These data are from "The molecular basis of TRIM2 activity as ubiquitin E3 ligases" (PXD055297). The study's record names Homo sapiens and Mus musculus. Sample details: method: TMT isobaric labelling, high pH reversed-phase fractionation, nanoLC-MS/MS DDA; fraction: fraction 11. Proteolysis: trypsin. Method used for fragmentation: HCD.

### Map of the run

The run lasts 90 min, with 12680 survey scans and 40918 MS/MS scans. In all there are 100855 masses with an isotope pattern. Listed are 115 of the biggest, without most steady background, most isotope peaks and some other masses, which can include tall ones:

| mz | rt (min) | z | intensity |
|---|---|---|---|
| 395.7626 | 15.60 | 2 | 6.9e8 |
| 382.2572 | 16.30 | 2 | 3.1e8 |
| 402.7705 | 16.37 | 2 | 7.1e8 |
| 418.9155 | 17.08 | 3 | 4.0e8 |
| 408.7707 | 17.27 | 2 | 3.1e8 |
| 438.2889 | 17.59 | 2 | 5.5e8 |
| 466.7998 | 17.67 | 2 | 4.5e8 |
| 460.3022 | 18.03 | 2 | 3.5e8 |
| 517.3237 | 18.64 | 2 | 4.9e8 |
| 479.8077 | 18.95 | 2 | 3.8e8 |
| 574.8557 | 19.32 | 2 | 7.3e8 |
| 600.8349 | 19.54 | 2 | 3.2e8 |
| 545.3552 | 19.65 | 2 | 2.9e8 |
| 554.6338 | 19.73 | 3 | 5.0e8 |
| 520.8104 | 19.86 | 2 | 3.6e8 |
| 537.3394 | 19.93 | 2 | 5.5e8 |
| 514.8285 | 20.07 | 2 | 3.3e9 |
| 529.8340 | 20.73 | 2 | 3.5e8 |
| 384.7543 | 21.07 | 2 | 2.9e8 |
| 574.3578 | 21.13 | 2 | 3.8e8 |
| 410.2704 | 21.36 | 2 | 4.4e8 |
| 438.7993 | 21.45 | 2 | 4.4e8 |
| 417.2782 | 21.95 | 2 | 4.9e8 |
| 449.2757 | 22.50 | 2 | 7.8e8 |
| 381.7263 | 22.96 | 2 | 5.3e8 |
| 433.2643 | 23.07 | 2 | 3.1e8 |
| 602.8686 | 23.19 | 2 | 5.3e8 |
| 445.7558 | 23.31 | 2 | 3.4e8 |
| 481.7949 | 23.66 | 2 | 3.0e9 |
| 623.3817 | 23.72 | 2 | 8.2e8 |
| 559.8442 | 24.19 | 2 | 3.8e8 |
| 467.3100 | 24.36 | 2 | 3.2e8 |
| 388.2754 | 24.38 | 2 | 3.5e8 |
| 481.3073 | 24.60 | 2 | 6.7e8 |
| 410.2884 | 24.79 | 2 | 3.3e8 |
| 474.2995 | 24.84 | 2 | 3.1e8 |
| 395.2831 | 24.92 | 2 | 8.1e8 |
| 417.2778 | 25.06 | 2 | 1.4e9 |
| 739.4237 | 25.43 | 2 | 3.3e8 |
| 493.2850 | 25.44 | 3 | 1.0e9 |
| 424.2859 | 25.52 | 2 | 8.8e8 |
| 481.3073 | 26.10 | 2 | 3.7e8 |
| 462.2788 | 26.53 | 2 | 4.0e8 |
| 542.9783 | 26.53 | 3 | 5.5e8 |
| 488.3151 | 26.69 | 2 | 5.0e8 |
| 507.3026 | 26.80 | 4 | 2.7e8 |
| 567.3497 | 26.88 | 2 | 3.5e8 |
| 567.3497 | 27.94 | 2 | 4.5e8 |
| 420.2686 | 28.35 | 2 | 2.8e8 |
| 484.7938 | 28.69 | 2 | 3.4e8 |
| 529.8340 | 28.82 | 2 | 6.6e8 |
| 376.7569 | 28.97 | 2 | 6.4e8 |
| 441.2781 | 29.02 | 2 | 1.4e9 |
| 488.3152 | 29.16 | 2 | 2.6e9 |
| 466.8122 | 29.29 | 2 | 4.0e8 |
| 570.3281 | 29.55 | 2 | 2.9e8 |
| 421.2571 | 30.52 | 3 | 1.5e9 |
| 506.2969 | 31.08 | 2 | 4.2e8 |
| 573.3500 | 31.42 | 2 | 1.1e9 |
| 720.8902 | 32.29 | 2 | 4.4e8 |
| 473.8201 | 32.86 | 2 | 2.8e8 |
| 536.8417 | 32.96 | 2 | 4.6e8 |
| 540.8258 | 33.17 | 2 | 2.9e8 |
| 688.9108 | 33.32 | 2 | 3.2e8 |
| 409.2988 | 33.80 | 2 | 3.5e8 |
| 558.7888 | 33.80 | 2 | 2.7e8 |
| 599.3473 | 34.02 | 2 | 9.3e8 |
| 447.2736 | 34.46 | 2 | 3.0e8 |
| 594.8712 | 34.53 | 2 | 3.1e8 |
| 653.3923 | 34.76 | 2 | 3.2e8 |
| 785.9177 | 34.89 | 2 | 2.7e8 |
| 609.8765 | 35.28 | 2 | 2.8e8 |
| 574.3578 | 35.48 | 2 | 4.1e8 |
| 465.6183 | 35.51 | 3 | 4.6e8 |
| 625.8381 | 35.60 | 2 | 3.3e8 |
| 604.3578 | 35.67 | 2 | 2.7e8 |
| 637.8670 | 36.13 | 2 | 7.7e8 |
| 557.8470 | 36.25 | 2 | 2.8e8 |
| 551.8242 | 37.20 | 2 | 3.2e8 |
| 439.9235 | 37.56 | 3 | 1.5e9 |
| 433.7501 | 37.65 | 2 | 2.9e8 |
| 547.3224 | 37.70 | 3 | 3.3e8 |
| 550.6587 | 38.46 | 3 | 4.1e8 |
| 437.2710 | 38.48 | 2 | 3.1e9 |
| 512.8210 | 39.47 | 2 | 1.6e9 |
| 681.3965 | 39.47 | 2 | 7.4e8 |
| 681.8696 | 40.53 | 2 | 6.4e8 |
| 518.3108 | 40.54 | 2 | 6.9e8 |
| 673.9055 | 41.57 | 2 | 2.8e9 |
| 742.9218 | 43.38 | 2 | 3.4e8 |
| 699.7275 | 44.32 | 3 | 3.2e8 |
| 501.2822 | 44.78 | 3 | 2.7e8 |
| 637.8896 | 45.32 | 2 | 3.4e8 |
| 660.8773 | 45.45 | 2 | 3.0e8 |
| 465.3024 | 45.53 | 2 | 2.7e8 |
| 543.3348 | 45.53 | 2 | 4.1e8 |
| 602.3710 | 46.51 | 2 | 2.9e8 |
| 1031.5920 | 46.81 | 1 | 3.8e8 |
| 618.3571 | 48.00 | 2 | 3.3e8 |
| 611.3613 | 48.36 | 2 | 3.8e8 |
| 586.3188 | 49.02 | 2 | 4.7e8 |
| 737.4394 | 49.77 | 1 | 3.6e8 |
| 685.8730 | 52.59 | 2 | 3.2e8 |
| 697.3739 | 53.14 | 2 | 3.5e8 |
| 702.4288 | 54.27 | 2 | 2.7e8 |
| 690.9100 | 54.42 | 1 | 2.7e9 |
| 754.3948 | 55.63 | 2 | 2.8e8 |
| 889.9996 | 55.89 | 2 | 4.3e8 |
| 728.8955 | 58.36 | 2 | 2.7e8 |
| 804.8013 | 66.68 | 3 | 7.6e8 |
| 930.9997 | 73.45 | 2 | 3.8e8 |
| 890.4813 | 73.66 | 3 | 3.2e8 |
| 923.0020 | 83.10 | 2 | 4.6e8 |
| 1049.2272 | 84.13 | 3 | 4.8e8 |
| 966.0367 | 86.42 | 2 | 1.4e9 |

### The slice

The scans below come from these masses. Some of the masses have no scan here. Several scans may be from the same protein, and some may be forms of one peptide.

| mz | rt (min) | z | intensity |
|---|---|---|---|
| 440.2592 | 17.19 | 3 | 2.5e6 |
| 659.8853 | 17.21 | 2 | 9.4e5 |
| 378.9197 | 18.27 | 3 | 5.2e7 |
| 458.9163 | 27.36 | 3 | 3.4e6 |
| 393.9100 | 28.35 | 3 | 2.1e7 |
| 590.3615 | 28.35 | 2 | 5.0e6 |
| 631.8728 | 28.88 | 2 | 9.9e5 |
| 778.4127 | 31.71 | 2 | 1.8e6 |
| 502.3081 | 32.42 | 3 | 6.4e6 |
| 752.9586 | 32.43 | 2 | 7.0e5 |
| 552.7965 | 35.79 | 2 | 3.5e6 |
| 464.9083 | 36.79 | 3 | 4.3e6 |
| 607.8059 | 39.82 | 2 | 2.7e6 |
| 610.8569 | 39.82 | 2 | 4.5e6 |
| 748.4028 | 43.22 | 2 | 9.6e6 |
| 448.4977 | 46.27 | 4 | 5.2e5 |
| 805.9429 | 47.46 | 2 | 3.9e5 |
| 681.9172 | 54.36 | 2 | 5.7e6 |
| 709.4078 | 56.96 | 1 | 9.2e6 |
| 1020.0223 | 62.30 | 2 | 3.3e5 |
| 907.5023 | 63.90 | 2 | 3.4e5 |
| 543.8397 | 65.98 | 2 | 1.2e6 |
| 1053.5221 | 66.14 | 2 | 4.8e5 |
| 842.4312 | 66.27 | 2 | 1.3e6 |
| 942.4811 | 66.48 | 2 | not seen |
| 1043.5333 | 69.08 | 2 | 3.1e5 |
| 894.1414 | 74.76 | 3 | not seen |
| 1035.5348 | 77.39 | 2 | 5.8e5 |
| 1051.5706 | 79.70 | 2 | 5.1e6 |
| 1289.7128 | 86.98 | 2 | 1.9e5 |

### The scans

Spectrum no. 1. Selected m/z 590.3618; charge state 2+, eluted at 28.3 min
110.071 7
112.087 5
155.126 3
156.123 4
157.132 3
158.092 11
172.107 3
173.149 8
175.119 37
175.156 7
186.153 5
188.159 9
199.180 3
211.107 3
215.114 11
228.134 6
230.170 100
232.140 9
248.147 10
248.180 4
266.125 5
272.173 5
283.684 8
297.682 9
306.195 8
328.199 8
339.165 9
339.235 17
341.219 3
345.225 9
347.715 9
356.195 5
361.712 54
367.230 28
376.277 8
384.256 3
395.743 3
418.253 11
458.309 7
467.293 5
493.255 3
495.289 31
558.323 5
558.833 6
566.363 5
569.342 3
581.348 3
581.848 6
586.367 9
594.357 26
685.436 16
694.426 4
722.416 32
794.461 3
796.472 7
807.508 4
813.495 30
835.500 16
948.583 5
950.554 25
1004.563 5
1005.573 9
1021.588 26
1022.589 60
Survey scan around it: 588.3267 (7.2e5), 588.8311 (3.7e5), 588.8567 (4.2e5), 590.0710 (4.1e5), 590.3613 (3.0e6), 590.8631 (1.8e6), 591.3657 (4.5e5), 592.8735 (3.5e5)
Matches: {"(tmt)-HQVQLLGR": "99%"}
Source protein: Probable ATP-dependent RNA helicase DDX23 (DDX23, Q9BUQ8, Homo sapiens)
Marked peaks: 230.170 -> intact tag; 361.712 -> b4^2; 175.119 -> y1; 722.416 -> b4; 495.289 -> b2; 813.495 -> y7; 367.230 -> b1; 594.357 -> b3; 339.235 -> a1; 685.436 -> y6; 835.500 -> b5; 418.253 -> b5^2; 158.092 -> y1-NH3; 215.114 -> y2-NH3; 232.140 -> y2; 586.367 -> y5; 345.225 -> y3; 328.199 -> y3-NH3; 796.472 -> y7-NH3; 110.071 -> immonium H; 458.309 -> y4; 581.848 -> p-NH3^2; 228.134 -> int(QV); 356.195 -> int(QVQ); 948.583 -> b6; 112.087 -> immonium R-NH3; 566.363 -> a3; 467.293 -> a2; 807.508 -> a5; 341.219 -> int(VQL); 569.342 -> y5-NH3

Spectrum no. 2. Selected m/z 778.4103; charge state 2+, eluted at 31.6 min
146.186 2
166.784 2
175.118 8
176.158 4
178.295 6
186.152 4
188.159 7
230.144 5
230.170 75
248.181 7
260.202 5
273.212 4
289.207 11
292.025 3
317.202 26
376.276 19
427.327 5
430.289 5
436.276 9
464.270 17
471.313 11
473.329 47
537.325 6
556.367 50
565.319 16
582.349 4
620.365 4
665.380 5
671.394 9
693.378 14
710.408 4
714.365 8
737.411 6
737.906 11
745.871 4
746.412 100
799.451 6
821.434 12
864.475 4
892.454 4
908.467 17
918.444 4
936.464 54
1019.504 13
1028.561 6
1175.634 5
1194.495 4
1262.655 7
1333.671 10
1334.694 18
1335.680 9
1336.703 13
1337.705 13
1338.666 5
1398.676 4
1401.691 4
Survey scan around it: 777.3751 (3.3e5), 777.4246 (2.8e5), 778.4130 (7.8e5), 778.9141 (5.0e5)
Matches: {"(tmt)-SFTQQDM(ox)PK(tmt)": "99%"}
Source protein: Sentrin-specific protease 3 (Senp3, Q9EP97)
Marked peaks: 746.412 -> p-CH4SO^2; 230.170 -> intact tag; 936.464 -> b6; 556.367 -> y3-CH4SO; 473.329 -> y2; 317.202 -> b1; 376.276 -> y1; 464.270 -> b2; 908.467 -> a6; 565.319 -> b3; 693.378 -> b4; 1019.504 -> b7-CH4SO; 821.434 -> b5; 289.207 -> a1; 436.276 -> a2; 671.394 -> y4-CH4SO; 537.325 -> a3; 799.451 -> y5-CH4SO; 1028.561 -> y7-CH4SO; 665.380 -> a4; 918.444 -> b6-H2O; 620.365 -> y3

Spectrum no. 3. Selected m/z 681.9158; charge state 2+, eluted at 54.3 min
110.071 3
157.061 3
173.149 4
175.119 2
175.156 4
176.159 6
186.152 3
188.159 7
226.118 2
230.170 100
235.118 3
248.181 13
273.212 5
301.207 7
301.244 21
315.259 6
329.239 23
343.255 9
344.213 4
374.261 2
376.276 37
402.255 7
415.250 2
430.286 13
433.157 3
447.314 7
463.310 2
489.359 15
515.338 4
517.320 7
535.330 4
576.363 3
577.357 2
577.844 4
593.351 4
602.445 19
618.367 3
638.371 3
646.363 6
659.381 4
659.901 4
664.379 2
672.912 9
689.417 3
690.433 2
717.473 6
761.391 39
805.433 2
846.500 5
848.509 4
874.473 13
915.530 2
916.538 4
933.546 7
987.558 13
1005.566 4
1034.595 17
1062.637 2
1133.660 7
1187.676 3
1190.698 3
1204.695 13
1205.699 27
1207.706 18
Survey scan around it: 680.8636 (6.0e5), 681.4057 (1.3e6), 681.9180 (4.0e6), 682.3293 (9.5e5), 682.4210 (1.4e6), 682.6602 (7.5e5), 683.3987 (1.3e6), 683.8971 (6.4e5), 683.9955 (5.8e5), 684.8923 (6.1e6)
Matches: {"(tmt)-VTSEDILK(tmt)": "98%"}
Source protein: DNA-directed RNA polymerase I subunit RPA49 (Polr1e, Q8K202)
Marked peaks: 230.170 -> intact tag; 761.391 -> b5; 376.276 -> y1; 329.239 -> b1; 301.244 -> a1; 602.445 -> y3; 1034.595 -> y7; 489.359 -> y2; 430.286 -> b2; 874.473 -> b6; 987.558 -> b7; 672.912 -> p-H2O^2; 517.320 -> b3; 933.546 -> y6; 717.473 -> y4; 646.363 -> b4; 433.157 -> int(TSED); 618.367 -> a4; 415.250 -> y5-NH3^2; 915.530 -> y6-H2O

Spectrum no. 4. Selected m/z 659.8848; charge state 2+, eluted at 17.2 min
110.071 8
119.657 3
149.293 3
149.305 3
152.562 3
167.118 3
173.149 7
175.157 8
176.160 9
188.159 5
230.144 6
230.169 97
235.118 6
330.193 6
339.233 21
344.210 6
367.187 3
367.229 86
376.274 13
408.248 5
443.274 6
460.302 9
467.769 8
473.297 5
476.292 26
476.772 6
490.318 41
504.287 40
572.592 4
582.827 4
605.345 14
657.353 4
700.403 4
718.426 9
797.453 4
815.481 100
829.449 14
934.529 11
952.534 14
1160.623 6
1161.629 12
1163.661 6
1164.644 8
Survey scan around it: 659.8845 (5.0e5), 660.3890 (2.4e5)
Matches: {"(tmt)-HHPLDNK(tmt)": "99%"}
Source protein: Glutamate receptor ionotropic, kainate 3 (Grik3, B1AS29)
Marked peaks: 815.481 -> y5; 230.169 -> intact tag; 367.229 -> b1; 490.318 -> y2; 504.287 -> b2; 476.292 -> a2; 339.233 -> a1; 829.449 -> b5; 952.534 -> y6; 605.345 -> y3; 376.274 -> y1; 934.529 -> y6-H2O; 718.426 -> y4; 110.071 -> immonium H; 467.769 -> y6-H2O^2; 476.772 -> y6^2; 235.118 -> int(HP); 408.248 -> y5^2

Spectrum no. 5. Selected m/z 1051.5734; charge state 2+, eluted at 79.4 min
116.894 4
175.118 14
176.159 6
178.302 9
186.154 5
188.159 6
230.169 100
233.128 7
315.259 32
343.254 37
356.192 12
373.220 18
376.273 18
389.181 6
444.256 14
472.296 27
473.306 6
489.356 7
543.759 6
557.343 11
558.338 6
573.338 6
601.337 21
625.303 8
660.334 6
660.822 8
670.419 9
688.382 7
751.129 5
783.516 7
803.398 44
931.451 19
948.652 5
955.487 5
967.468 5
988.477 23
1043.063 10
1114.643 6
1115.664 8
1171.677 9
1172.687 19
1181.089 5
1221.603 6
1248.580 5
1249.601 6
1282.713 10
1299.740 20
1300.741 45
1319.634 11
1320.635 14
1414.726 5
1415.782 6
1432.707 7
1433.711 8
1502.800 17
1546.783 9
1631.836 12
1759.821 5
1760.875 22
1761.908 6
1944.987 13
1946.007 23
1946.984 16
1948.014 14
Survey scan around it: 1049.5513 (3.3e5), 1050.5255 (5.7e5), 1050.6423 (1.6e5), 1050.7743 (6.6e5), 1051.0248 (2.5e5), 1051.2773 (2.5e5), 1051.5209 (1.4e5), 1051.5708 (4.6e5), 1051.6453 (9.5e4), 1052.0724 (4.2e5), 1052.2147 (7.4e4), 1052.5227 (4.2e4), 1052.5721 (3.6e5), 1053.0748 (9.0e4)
Matches: {"(tmt)-IEESDQGPYAIILAPTR": "99%"}
Source protein: Probable ATP-dependent RNA helicase DDX23 (DDX23, Q9BUQ8, Homo sapiens)
Marked peaks: 230.169 -> intact tag; 803.398 -> b5; 343.254 -> b1; 315.259 -> a1; 472.296 -> b2; 988.477 -> b7; 601.337 -> b3; 1299.740 -> y12; 931.451 -> b6; 373.220 -> y3; 175.118 -> y1; 444.256 -> y4; 1320.635 -> b10 13C; 356.192 -> y3-NH3; 1319.634 -> b10; 557.343 -> y5; 1043.063 -> p-NH3^2; 1282.713 -> y12-NH3; 670.419 -> y6; 1171.677 -> y11; 1433.711 -> b11 13C; 688.382 -> b4; 1432.707 -> b11; 783.516 -> y7; 1114.643 -> y10; 573.338 -> a3; 389.181 -> int(GPYA); 1414.726 -> b11-H2O; 1248.580 -> b9

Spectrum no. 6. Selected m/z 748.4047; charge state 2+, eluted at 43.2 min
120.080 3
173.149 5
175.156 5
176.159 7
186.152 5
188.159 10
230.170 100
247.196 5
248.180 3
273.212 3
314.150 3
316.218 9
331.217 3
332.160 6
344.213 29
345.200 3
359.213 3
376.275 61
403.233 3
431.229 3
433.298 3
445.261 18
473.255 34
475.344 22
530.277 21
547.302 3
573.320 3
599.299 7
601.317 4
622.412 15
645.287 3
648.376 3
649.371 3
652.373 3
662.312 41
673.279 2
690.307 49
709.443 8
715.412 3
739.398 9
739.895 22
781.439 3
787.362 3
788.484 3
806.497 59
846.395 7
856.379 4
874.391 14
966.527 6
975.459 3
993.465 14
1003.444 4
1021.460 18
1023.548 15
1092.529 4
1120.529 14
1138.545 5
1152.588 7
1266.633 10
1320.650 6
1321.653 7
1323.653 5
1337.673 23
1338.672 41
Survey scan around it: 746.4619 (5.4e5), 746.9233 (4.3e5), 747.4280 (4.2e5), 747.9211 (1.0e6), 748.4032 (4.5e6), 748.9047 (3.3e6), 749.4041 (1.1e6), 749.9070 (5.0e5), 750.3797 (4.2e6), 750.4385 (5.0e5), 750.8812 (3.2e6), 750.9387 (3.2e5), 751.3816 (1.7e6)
Matches: {"(tmt)-NEGC(cam)PSFVK(tmt)": "99%"}
Source protein: THO complex subunit 1 (Thoc1, Q8R3N6)
Marked peaks: 230.170 -> intact tag; 376.275 -> y1; 806.497 -> y5; 690.307 -> b4; 662.312 -> a4; 473.255 -> b2; 344.213 -> b1; 475.344 -> y2; 739.895 -> p-NH3^2; 530.277 -> b3; 445.261 -> a2; 1021.460 -> b7; 1023.548 -> y7; 622.412 -> y3; 993.465 -> a7; 874.391 -> b6; 1120.529 -> b8; 316.218 -> a1; 739.398 -> p-H2O^2; 709.443 -> y4; 1152.588 -> y8; 846.395 -> a6; 966.527 -> y6; 332.160 -> int(PSF); 1003.444 -> b7-H2O; 856.379 -> b6-H2O; 1092.529 -> a8; 120.080 -> immonium F; 787.362 -> b5; 431.229 -> int(PSFV); 788.484 -> y5-H2O; 314.150 -> int(PSF-H2O); 673.279 -> b4-NH3

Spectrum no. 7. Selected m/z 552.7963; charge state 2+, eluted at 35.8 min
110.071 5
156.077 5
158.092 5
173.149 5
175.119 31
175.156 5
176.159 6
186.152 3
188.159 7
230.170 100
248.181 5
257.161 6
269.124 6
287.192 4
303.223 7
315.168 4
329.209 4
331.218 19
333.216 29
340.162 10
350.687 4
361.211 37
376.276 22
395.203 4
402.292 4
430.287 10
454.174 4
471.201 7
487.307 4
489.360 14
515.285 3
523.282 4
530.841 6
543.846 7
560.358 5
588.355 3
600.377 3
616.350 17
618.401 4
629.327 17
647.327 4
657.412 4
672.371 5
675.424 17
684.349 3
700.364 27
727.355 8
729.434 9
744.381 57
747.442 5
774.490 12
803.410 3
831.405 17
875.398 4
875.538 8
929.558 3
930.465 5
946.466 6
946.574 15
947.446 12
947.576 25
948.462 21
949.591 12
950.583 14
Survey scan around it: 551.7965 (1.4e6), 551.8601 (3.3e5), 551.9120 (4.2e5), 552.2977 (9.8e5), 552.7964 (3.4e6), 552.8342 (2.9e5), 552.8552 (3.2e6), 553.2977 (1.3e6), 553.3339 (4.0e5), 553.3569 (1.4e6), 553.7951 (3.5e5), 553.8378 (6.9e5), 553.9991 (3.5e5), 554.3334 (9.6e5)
Matches: {"(tmt)-MPGNAMVR": "99%"}
Source protein: Sentrin-specific protease 3 (Senp3, Q9EP97)
Marked peaks: 230.170 -> intact tag; 744.381 -> y7; 361.211 -> b1; 175.119 -> y1; 333.216 -> a1; 700.364 -> b5; 629.327 -> b4; 831.405 -> b6; 340.162 -> int(PGNA); 727.355 -> y7-NH3; 471.201 -> int(PGNAM); 257.161 -> y2-NH3; 269.124 -> int(PGN); 672.371 -> a5; 930.465 -> b7; 158.092 -> y1-NH3; 647.327 -> y6; 515.285 -> b3; 803.410 -> a6

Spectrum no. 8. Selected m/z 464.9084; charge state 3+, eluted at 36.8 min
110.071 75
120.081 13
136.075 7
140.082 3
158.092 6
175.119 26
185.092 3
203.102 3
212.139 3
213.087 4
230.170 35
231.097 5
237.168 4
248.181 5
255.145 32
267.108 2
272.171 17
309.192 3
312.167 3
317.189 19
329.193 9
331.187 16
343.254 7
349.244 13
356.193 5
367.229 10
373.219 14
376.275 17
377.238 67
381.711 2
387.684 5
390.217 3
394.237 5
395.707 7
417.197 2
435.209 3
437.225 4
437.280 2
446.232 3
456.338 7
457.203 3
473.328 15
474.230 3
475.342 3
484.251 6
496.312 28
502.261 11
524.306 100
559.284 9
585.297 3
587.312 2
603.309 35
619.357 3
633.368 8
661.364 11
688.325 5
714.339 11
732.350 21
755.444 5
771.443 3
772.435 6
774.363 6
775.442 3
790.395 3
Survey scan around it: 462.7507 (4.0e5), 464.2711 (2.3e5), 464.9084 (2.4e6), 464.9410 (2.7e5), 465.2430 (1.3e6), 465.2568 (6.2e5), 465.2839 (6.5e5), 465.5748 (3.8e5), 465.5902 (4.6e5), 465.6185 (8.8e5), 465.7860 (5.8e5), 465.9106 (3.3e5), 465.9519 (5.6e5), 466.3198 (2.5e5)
Matches: {"(tmt)-FFHETETPR": "99%"}
Source protein: NADH dehydrogenase [ubiquinone] 1 alpha subcomplex subunit 6 (Ndufa6, Q9CQZ5)
Marked peaks: 524.306 -> b2; 110.071 -> immonium H; 377.238 -> b1; 603.309 -> y5; 230.170 -> intact tag; 255.145 -> y2-NH3; 496.312 -> a2; 175.119 -> y1; 732.350 -> y6; 272.171 -> y2; 331.187 -> b3^2; 373.219 -> y3; 349.244 -> a1; 120.081 -> immonium F; 502.261 -> y4; 714.339 -> y6-H2O; 661.364 -> b3; 633.368 -> a3; 395.707 -> b4^2; 484.251 -> y4-H2O; 158.092 -> y1-NH3; 356.193 -> y3-NH3; 231.097 -> int(ET); 213.087 -> int(ET-H2O); 437.225 -> b5-H2O^2; 585.297 -> y5-H2O; 446.232 -> b5^2; 435.209 -> y7^2; 203.102 -> int(ET-CO); 267.108 -> int(HE)

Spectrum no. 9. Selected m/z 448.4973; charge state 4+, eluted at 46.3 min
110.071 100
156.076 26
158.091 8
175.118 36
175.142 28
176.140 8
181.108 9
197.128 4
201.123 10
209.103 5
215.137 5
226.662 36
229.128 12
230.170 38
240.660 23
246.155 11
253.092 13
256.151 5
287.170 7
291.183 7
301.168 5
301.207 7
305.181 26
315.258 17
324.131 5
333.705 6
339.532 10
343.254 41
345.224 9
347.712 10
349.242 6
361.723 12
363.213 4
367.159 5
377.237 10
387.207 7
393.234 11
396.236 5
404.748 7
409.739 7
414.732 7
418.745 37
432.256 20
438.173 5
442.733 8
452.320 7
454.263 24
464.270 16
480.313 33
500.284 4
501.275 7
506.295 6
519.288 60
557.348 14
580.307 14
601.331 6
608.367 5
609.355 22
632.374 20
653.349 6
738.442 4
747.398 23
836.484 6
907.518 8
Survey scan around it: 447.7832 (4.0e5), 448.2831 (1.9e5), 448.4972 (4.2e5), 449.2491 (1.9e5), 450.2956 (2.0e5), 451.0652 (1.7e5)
Matches: {"(tmt)-LHELNAHDLSSVAR": "99%"}
Source protein: Probable ATP-dependent RNA helicase DHX40 (Dhx40, Q6PE54)
Marked peaks: 110.071 -> immonium H; 519.288 -> y5; 343.254 -> b1; 230.170 -> intact tag; 418.745 -> b5^2; 175.118 -> y1; 480.313 -> b2; 305.181 -> b3^2; 454.263 -> b6^2; 240.660 -> b2^2; 747.398 -> y7; 609.355 -> b3; 432.256 -> y4; 632.374 -> y6; 315.258 -> a1; 580.307 -> b8^2; 253.092 -> int(HD); 229.128 -> y2-NH3; 361.723 -> b4^2; 246.155 -> y2; 201.123 -> int(LS); 345.224 -> y3; 181.108 -> int(AH-CO); 907.518 -> b6; 158.091 -> y1-NH3; 442.733 -> y8^2; 409.739 -> b5-H2O^2; 452.320 -> a2; 387.207 -> b8^3; 501.275 -> y5-H2O; 836.484 -> b5; 209.103 -> int(AH); 324.131 -> int(AHD); 438.173 -> int(NAHD)

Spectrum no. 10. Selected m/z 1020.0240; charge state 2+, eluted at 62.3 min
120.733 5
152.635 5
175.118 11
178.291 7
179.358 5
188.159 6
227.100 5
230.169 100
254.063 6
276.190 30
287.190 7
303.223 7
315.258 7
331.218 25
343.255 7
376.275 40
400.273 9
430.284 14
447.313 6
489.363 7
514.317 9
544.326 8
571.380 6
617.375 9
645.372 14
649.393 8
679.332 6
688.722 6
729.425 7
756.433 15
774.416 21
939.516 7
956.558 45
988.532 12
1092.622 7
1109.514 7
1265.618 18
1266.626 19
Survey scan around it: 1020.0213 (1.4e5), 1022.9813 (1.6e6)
Matches: {"(tmt)-TVNTEPEMMQC(cam)LK(tmt)": "99%"}
Source protein: Kinesin-like protein KIF21A (Kif21a, Q9QXL2)
Marked peaks: 230.169 -> intact tag; 376.275 -> y1; 331.218 -> b1; 774.416 -> b5; 1266.626 -> y8 13C; 1265.618 -> y8; 645.372 -> b4; 430.284 -> b2; 617.375 -> a4; 649.393 -> y3; 544.326 -> b3; 303.223 -> a1; 489.363 -> y2

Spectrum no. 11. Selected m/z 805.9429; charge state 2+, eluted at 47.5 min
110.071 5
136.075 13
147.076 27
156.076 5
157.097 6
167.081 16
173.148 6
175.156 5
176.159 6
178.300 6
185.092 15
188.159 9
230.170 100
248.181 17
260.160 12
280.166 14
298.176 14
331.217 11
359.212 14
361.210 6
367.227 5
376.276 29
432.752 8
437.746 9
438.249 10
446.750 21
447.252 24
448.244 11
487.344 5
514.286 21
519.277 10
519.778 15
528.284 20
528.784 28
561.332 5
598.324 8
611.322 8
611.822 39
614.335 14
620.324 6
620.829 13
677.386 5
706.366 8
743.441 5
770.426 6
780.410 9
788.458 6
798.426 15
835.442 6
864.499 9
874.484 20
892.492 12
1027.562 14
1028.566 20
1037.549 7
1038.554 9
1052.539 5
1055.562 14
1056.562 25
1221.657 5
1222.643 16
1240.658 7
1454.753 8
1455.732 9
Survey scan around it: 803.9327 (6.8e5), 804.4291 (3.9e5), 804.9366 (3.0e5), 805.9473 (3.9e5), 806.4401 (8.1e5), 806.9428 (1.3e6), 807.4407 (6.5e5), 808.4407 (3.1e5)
Matches: unknown

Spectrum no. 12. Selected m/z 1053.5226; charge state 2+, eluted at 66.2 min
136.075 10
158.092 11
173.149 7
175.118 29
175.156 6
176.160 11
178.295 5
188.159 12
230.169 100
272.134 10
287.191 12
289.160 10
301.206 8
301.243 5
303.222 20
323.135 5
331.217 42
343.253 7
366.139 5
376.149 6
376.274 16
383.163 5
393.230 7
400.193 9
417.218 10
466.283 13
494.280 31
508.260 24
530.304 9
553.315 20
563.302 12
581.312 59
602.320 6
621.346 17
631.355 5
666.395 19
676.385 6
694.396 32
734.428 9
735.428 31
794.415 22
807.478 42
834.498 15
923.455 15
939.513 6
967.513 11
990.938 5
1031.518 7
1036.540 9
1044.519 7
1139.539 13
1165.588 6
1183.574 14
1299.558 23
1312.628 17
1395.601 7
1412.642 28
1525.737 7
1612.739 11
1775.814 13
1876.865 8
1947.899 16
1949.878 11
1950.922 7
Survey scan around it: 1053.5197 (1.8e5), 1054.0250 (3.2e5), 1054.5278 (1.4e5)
Matches: {"(tmt)-TYSILC(cam)SEEYTIQNR": "99%"}
Source protein: Cohesin subunit SA-1 (Stag1, Q9D3E6)
Marked peaks: 230.169 -> intact tag; 581.312 -> b3; 807.478 -> b5; 331.217 -> b1; 694.396 -> b4; 494.280 -> b2; 175.118 -> y1; 1412.642 -> y11; 1299.558 -> y10; 794.415 -> y6; 553.315 -> a3; 303.222 -> a1; 1312.628 -> b9; 923.455 -> y7; 1183.574 -> b8; 1775.814 -> y14; 466.283 -> a2; 1139.539 -> y9; 563.302 -> b3-H2O; 967.513 -> b6; 1612.739 -> y13; 158.092 -> y1-NH3; 272.134 -> y2-NH3; 289.160 -> y2; 417.218 -> y3; 136.075 -> immonium Y; 400.193 -> y3-NH3; 1036.540 -> b7-H2O; 530.304 -> y4; 1044.519 -> p-H2O^2; 1395.601 -> y11-NH3; 1525.737 -> y12; 676.385 -> b4-H2O; 939.513 -> a6; 631.355 -> y5

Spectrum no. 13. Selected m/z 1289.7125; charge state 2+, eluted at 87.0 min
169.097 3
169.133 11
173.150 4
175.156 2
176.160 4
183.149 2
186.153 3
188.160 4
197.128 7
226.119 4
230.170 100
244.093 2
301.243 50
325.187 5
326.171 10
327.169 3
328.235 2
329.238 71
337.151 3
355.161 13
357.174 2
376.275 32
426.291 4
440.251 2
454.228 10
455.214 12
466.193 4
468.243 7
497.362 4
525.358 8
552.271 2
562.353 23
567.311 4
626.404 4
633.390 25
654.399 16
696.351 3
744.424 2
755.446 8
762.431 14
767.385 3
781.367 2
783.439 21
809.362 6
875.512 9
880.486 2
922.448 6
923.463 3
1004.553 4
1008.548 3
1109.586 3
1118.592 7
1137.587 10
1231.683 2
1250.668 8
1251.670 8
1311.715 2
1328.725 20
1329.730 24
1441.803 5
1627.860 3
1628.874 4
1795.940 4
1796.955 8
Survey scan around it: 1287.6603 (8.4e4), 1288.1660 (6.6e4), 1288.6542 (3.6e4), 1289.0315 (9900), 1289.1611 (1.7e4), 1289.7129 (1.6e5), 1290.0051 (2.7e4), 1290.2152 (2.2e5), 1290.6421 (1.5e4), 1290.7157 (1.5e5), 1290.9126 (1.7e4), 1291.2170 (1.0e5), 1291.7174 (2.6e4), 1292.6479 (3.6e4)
Matches: {"(tmt)-VPVEEPAGELPLNEIEAWK(tmt)": "99%"}
Source protein: 5'-3' exonuclease PLD3 (Pld3, O35405)
Marked peaks: 230.170 -> intact tag; 329.238 -> b1; 301.243 -> a1; 376.275 -> y1; 633.390 -> y3; 1329.730 -> b11-H2O; 562.353 -> y2; 783.439 -> b5; 1328.725 -> y9; 654.399 -> b4; 762.431 -> y4; 355.161 -> int(EPAG); 169.133 -> int(PV-CO); 454.228 -> int(PLNE); 1137.587 -> b9; 326.171 -> int(PVE); 875.512 -> y5; 1796.955 -> y14 13C; 525.358 -> b3; 1251.670 -> b10 13C; 1250.668 -> b10; 755.446 -> a5; 468.243 -> int(PAGEL); 197.128 -> int(PV); 1118.592 -> y7; 325.187 -> int(PLN); 1441.803 -> y10; 1795.940 -> y14; 567.311 -> int(PLNEI); 226.119 -> int(PAG); 1628.874 -> y12 13C; 497.362 -> a3; 1004.553 -> y6; 626.404 -> a4; 426.291 -> b2; 696.351 -> int(PLNEIE); 169.097 -> int(PA); 1627.860 -> y12; 1008.548 -> b8; 357.174 -> int(LNE); 1311.715 -> y9-NH3; 880.486 -> b6; 744.424 -> y4-H2O; 244.093 -> int(NE); 1231.683 -> y8

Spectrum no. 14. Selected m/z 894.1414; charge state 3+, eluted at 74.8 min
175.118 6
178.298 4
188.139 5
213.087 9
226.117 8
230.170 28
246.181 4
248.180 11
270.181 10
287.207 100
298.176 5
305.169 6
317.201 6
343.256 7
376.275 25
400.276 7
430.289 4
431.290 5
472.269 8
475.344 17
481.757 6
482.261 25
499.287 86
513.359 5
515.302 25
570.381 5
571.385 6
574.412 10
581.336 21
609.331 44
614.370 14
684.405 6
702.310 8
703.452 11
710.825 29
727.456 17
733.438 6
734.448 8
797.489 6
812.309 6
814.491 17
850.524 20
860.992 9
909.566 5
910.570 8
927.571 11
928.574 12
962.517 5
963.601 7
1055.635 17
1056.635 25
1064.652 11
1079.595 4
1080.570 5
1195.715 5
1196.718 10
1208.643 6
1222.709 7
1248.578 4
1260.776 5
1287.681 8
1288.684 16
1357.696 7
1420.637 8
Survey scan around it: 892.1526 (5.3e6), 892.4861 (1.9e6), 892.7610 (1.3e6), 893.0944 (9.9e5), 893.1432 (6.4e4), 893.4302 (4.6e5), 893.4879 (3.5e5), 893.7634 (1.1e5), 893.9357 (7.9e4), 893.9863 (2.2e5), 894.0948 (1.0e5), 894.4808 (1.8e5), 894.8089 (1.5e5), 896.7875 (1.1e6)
Matches: {"(tmt)-ANGHPQQNGDGDPVTLFEVVK(tmt)": "99%"}
Source protein: Cohesin subunit SA-1 (Stag1, Q9D3E6)
Marked peaks: 609.331 -> b4; 710.825 -> b12^2; 230.170 -> intact tag; 376.275 -> y1; 581.336 -> a4; 850.524 -> y5; 475.344 -> y2; 703.452 -> y4; 1064.652 -> y7; 574.412 -> y3; 702.310 -> b12-NH3^2; 472.269 -> b3; 1420.637 -> b12; 963.601 -> y6; 305.169 -> b4^2; 481.757 -> b7^2; 1260.776 -> y9; 298.176 -> int(PVT); 1248.578 -> b10

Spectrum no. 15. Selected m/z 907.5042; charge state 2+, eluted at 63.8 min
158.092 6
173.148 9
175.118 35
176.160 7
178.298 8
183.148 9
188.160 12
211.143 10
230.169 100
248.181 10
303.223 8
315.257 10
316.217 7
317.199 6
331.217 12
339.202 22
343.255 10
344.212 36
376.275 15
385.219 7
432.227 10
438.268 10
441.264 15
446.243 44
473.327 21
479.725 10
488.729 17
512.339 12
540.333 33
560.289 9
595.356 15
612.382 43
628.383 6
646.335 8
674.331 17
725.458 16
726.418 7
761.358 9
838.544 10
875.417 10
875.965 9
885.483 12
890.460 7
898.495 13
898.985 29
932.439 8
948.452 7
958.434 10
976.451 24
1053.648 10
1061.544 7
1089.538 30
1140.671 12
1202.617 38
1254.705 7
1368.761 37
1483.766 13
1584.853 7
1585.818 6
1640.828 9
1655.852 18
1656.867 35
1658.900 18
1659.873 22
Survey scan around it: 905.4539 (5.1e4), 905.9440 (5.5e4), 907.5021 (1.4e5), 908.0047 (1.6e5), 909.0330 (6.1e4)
Matches: {"(tmt)-TDNNSNTLLPLQVR": "99%"}
Source protein: Cytoplasmic polyadenylation element-binding protein 2 (Cpeb2, Q812E0)
Marked peaks: 230.169 -> intact tag; 446.243 -> b2; 612.382 -> y5; 1202.617 -> b9; 1368.761 -> y12; 175.118 -> y1; 1089.538 -> b8; 898.985 -> p-NH3^2; 976.451 -> b7; 339.202 -> int(PLQ); 674.331 -> b4; 725.458 -> y6; 595.356 -> y5-NH3; 1483.766 -> y13; 898.495 -> p-H2O^2; 1140.671 -> y10; 331.217 -> b1; 1053.648 -> y9; 838.544 -> y7; 958.434 -> b7-H2O; 875.417 -> b6; 211.143 -> int(LP); 438.268 -> int(PLQV); 560.289 -> b3; 761.358 -> b5; 183.148 -> int(LP-CO); 303.223 -> a1; 646.335 -> a4; 948.452 -> a7; 385.219 -> y3-NH3; 1254.705 -> y11; 1061.544 -> a8; 158.092 -> y1-NH3

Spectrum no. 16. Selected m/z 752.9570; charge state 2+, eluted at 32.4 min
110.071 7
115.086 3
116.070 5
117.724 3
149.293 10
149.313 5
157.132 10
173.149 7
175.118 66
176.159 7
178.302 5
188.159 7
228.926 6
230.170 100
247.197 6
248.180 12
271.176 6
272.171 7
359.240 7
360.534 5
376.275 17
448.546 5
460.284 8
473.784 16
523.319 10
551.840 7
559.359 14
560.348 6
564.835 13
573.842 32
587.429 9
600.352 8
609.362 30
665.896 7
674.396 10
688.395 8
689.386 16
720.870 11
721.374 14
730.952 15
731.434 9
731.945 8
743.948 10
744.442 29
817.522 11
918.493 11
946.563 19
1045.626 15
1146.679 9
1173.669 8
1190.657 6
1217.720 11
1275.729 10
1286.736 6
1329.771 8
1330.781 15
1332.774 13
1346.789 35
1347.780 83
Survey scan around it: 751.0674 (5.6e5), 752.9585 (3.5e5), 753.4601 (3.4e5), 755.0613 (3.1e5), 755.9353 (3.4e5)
Matches: {"(tmt)-K(tmt)TEEVTALR": "99%"}
Source protein: Kinesin-like protein KIF21A (Kif21a, Q9QXL2)
Marked peaks: 230.170 -> intact tag; 175.118 -> y1; 573.842 -> b6^2; 609.362 -> b7^2; 744.442 -> p-NH3^2; 946.563 -> b4; 473.784 -> b4^2; 1330.781 -> b8; 1045.626 -> b5; 559.359 -> y5; 564.835 -> b6-H2O^2; 1217.720 -> b7; 817.522 -> b3; 918.493 -> y8; 743.948 -> p-H2O^2; 523.319 -> b5^2; 1146.679 -> b6; 587.429 -> b1; 688.395 -> y6; 600.352 -> b7-H2O^2; 460.284 -> y4; 665.896 -> b8^2; 359.240 -> y3; 271.176 -> y2-NH3

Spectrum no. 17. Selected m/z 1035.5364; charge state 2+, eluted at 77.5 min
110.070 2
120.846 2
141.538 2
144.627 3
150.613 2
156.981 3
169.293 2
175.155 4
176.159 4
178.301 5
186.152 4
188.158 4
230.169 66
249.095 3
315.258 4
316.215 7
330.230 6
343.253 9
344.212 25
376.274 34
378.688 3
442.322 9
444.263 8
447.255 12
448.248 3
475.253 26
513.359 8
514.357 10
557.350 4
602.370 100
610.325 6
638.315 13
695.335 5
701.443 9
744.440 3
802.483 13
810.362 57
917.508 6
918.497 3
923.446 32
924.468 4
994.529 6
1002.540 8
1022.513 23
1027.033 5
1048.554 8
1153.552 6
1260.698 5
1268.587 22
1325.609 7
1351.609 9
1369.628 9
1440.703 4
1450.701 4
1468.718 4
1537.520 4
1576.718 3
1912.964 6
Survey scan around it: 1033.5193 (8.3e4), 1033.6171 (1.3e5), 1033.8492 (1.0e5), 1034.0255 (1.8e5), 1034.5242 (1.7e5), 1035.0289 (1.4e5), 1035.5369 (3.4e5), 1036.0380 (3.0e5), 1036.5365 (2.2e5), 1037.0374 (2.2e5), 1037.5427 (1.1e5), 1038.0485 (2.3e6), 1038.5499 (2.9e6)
Matches: {"(tmt)-NMYGDLVMDTVPEK(tmt)": "99%"}
Source protein: Sentrin-specific protease 3 (Senp3, Q9EP97)
Marked peaks: 602.370 -> y3; 230.169 -> intact tag; 810.362 -> b5; 376.274 -> y1; 923.446 -> b6; 475.253 -> b2; 344.212 -> b1; 1022.513 -> b7; 1268.587 -> b9; 802.483 -> y5; 638.315 -> b3; 447.255 -> a2; 1369.628 -> b10; 701.443 -> y4; 1351.609 -> b10-H2O; 1048.554 -> y7; 316.215 -> a1; 1153.552 -> b8; 610.325 -> a3; 917.508 -> y6; 1260.698 -> y9; 695.335 -> b4; 1450.701 -> b11-H2O

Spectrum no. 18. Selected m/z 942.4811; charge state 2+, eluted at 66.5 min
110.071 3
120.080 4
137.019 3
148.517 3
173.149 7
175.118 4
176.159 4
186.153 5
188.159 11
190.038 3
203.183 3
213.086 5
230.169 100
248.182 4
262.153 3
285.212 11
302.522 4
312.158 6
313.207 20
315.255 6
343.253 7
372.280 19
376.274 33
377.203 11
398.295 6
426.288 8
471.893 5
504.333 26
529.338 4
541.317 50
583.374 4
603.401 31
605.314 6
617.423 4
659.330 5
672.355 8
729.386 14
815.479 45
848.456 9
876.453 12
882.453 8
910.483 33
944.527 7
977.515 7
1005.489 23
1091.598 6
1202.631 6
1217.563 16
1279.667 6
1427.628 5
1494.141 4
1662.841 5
Matches: {"(tmt)-M(ox)IDMGFEPDVQK(tmt)": "90%"}
Source protein: Probable ATP-dependent RNA helicase DDX23 (DDX23, Q9BUQ8, Homo sapiens)
Marked peaks: 230.169 -> intact tag; 541.317 -> b3-CH4SO; 815.479 -> y5; 910.483 -> p-CH4SO^2; 376.274 -> y1; 603.401 -> y3; 504.333 -> y2; 1005.489 -> b7-CH4SO; 1217.563 -> b9-CH4SO; 377.203 -> b1; 672.355 -> b4-CH4SO; 426.288 -> b2-CH4SO; 944.527 -> y6; 1279.667 -> y9; 1091.598 -> y7; 605.314 -> b3; 120.080 -> immonium F

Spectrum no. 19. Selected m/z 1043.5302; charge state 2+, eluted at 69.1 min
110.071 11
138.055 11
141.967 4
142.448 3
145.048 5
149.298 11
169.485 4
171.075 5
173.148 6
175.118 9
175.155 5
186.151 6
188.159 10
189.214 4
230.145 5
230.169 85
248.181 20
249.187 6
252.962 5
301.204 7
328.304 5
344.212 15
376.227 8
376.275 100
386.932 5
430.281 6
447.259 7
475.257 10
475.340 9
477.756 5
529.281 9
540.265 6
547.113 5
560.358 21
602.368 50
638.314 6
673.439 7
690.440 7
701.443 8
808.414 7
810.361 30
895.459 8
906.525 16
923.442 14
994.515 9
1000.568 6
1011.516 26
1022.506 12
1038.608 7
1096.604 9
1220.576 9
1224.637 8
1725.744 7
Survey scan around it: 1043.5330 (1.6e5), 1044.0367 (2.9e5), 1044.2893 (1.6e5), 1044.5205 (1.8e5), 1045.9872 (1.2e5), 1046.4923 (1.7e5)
Relative to scan 17, the neutral mass is about 15.99 Da heavier. Shared peaks include that scan's b2, b3, b5, b6, b7, y1, y3 and y4.
Matches: {"(tmt)-NMYGDLVM(ox)DTVPEK(tmt)": "99%"}
Source protein: Sentrin-specific protease 3 (Senp3, Q9EP97)
Marked peaks: 376.275 -> y1; 230.169 -> intact tag; 602.368 -> y3; 810.361 -> b5; 344.212 -> b1; 923.442 -> b6; 1022.506 -> b7; 475.257 -> b2; 1220.576 -> b9-CH4SO; 994.515 -> a7; 701.443 -> y4; 447.259 -> a2; 638.314 -> b3

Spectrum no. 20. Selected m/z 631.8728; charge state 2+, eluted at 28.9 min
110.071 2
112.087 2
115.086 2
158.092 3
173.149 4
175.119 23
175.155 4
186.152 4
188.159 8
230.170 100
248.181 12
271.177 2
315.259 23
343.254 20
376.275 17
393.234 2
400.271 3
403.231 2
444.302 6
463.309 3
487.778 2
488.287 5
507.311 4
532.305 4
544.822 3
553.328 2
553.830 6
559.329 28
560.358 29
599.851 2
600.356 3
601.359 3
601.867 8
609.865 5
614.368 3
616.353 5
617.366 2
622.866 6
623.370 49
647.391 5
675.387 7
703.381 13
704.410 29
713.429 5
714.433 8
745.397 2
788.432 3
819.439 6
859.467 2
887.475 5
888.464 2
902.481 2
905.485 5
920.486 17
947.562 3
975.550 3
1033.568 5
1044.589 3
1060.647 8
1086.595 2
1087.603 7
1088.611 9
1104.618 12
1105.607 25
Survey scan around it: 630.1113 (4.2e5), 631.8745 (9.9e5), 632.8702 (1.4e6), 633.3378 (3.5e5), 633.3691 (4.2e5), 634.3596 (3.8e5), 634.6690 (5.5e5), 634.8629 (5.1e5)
Matches: {"(tmt)-ITDGSPSK(tmt)": "99%"}
Source protein: Cohesin subunit SA-1 (Stag1, Q9D3E6)
Marked peaks: 230.170 -> intact tag; 560.358 -> y3; 704.410 -> y5; 559.329 -> b3; 315.259 -> a1; 343.254 -> b1; 920.486 -> y7; 376.275 -> y1; 703.381 -> b5; 675.387 -> a5; 622.866 -> p-H2O^2; 444.302 -> b2; 819.439 -> y6; 887.475 -> b7; 616.353 -> b4; 647.391 -> y4; 463.309 -> y2; 902.481 -> y7-H2O; 859.467 -> a7

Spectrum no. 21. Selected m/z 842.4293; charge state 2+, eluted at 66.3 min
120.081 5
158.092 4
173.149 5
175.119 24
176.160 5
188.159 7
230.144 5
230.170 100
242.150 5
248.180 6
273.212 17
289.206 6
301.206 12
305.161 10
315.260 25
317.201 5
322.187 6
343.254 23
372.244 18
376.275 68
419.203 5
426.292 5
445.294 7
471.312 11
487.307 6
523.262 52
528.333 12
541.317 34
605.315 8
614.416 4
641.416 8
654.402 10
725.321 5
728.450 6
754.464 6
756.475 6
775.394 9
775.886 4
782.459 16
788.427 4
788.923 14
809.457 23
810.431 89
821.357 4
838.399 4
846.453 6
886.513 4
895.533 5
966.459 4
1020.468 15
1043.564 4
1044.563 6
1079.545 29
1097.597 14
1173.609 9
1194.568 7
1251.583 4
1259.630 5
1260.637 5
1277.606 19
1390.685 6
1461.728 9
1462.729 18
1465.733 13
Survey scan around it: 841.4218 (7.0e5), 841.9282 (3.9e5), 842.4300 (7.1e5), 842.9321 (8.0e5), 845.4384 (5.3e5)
Matches: {"(tmt)-LM(ox)DLQLSDSNFR": "99%"}
Source protein: THO complex subunit 1 (Thoc1, Q8R3N6)
Marked peaks: 230.170 -> intact tag; 810.431 -> p-CH4SO^2; 523.262 -> y4; 541.317 -> b3-CH4SO; 1079.545 -> y9; 315.260 -> a1; 175.119 -> y1; 343.254 -> b1; 1277.606 -> y11-CH4SO; 782.459 -> b5-CH4SO; 1097.597 -> b8-CH4SO; 305.161 -> y2-NH3; 654.402 -> b4-CH4SO; 605.315 -> b3; 1194.568 -> y10; 846.453 -> b5; 322.187 -> y2; 419.203 -> y3-NH3; 120.081 -> immonium F; 725.321 -> y6; 426.292 -> b2-CH4SO; 158.092 -> y1-NH3; 838.399 -> y7; 966.459 -> y8

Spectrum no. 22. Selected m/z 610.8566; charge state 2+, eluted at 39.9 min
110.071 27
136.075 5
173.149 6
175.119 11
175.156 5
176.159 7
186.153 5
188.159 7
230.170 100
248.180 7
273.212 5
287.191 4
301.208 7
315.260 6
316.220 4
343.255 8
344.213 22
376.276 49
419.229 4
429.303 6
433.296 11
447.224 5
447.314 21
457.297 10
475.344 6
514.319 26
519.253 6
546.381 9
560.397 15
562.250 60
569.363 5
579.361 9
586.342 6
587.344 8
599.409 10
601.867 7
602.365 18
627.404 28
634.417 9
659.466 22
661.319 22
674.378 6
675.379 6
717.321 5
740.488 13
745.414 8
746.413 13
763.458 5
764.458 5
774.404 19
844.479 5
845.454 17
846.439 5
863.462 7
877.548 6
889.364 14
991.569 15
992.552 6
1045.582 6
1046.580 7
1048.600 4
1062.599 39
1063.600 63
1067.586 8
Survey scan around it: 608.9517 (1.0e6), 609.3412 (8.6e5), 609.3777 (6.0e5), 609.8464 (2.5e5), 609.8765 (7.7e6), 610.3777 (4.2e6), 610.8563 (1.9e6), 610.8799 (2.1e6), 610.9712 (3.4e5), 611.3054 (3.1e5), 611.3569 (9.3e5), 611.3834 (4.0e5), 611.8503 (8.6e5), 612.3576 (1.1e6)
Matches: {"(tmt)-GC(cam)DVLAK(tmt)": "99%"}
Source protein: Probable ATP-dependent RNA helicase DDX23 (DDX23, Q9BUQ8, Homo sapiens)
Marked peaks: 230.170 -> intact tag; 562.250 -> b3; 376.276 -> y1; 659.466 -> y4; 661.319 -> b4; 447.314 -> y2; 774.404 -> b5; 560.397 -> y3; 746.413 -> a5; 429.303 -> y2-H2O; 447.224 -> b2; 419.229 -> a2; 287.191 -> b1

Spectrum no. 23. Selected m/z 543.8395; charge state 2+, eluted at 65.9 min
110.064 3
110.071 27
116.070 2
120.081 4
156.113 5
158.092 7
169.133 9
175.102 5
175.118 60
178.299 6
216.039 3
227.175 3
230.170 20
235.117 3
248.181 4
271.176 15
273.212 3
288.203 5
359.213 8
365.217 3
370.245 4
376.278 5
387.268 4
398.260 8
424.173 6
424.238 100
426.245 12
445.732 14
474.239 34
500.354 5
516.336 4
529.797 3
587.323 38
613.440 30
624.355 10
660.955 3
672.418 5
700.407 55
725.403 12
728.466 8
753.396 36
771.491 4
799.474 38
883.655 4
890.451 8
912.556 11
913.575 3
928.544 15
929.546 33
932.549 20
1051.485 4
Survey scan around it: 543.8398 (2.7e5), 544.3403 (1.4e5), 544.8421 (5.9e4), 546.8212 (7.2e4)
Matches: {"(tmt)-EDLLVLR": "99%"}
Source protein: Cohesin subunit SA-1 (Stag1, Q9D3E6)
Marked peaks: 175.118 -> y1; 700.407 -> b4; 587.323 -> b3; 799.474 -> b5; 474.239 -> b2; 613.440 -> y5; 230.170 -> intact tag; 271.176 -> y2-NH3; 912.556 -> b6; 359.213 -> b1; 728.466 -> y6; 158.092 -> y1-NH3; 288.203 -> y2; 500.354 -> y4; 387.268 -> y3; 370.245 -> y3-NH3; 227.175 -> int(LL)

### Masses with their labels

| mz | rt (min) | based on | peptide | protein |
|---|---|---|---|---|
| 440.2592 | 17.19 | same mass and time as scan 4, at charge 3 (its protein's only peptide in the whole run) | (tmt)-HHPLDNK(tmt) | Grik3 (rests on one peptide) |
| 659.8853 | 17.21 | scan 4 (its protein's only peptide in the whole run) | (tmt)-HHPLDNK(tmt) | Grik3 (rests on one peptide) |
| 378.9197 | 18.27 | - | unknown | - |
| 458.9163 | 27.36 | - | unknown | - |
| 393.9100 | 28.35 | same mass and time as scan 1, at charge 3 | (tmt)-HQVQLLGR | DDX23 |
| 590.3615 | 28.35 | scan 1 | (tmt)-HQVQLLGR | DDX23 |
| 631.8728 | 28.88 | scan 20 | (tmt)-ITDGSPSK(tmt) | Stag1 |
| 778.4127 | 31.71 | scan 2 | (tmt)-SFTQQDM(ox)PK(tmt) | Senp3 |
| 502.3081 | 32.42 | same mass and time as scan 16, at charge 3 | (tmt)-K(tmt)TEEVTALR | Kif21a |
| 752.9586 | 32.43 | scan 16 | (tmt)-K(tmt)TEEVTALR | Kif21a |
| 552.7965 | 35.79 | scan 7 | (tmt)-MPGNAMVR | Senp3 |
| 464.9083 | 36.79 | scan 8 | (tmt)-FFHETETPR | Ndufa6 |
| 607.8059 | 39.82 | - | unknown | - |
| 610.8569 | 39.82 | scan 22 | (tmt)-GC(cam)DVLAK(tmt) | DDX23 |
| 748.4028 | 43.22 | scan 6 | (tmt)-NEGC(cam)PSFVK(tmt) | Thoc1 |
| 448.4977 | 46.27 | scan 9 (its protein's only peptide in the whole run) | (tmt)-LHELNAHDLSSVAR | Dhx40 (rests on one peptide) |
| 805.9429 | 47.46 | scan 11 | unknown | - |
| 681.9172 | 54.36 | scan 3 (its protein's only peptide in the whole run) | (tmt)-VTSEDILK(tmt) | Polr1e (rests on one peptide) |
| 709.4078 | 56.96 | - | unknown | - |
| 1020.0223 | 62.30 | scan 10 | (tmt)-TVNTEPEMMQC(cam)LK(tmt) | Kif21a |
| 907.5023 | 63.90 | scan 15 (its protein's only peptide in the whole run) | (tmt)-TDNNSNTLLPLQVR | Cpeb2 (rests on one peptide) |
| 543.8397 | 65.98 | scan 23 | (tmt)-EDLLVLR | Stag1 |
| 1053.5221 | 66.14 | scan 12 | (tmt)-TYSILC(cam)SEEYTIQNR | Stag1 |
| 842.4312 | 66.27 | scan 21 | (tmt)-LM(ox)DLQLSDSNFR | Thoc1 |
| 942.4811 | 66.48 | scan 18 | (tmt)-M(ox)IDMGFEPDVQK(tmt) | DDX23 |
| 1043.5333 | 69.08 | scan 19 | (tmt)-NMYGDLVM(ox)DTVPEK(tmt) | Senp3 |
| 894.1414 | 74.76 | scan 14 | (tmt)-ANGHPQQNGDGDPVTLFEVVK(tmt) | Stag1 |
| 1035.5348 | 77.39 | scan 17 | (tmt)-NMYGDLVMDTVPEK(tmt) | Senp3 |
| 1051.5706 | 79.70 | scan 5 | (tmt)-IEESDQGPYAIILAPTR | DDX23 |
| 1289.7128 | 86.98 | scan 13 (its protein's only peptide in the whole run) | (tmt)-VPVEEPAGELPLNEIEAWK(tmt) | Pld3 (rests on one peptide) |

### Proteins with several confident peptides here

- Scans 1, 5, 18 and 22: 4 peptides of Probable ATP-dependent RNA helicase DDX23 (DDX23, Q9BUQ8, Homo sapiens). These scans cover residues 294-301, 462-478, 554-565 and 676-682 of its 820 residues.
- Scans 2, 7, 17 and 19: 3 peptides of Sentrin-specific protease 3 (Senp3, Q9EP97). These scans cover residues 364-371, 402-415 and 544-552 of its 568 residues.
- Scans 6 and 21: 2 peptides of THO complex subunit 1 (Thoc1, Q8R3N6). These scans cover residues 307-318 and 393-401 of its 657 residues.
- Scans 10 and 16: 2 peptides of Kinesin-like protein KIF21A (Kif21a, Q9QXL2). These scans cover residues 194-206 and 828-836 of its 1672 residues.
- Scans 12, 14, 20 and 23: 4 peptides of Cohesin subunit SA-1 (Stag1, Q9D3E6). These scans cover residues 72-92, 639-653 and 752-766 of its 1258 residues.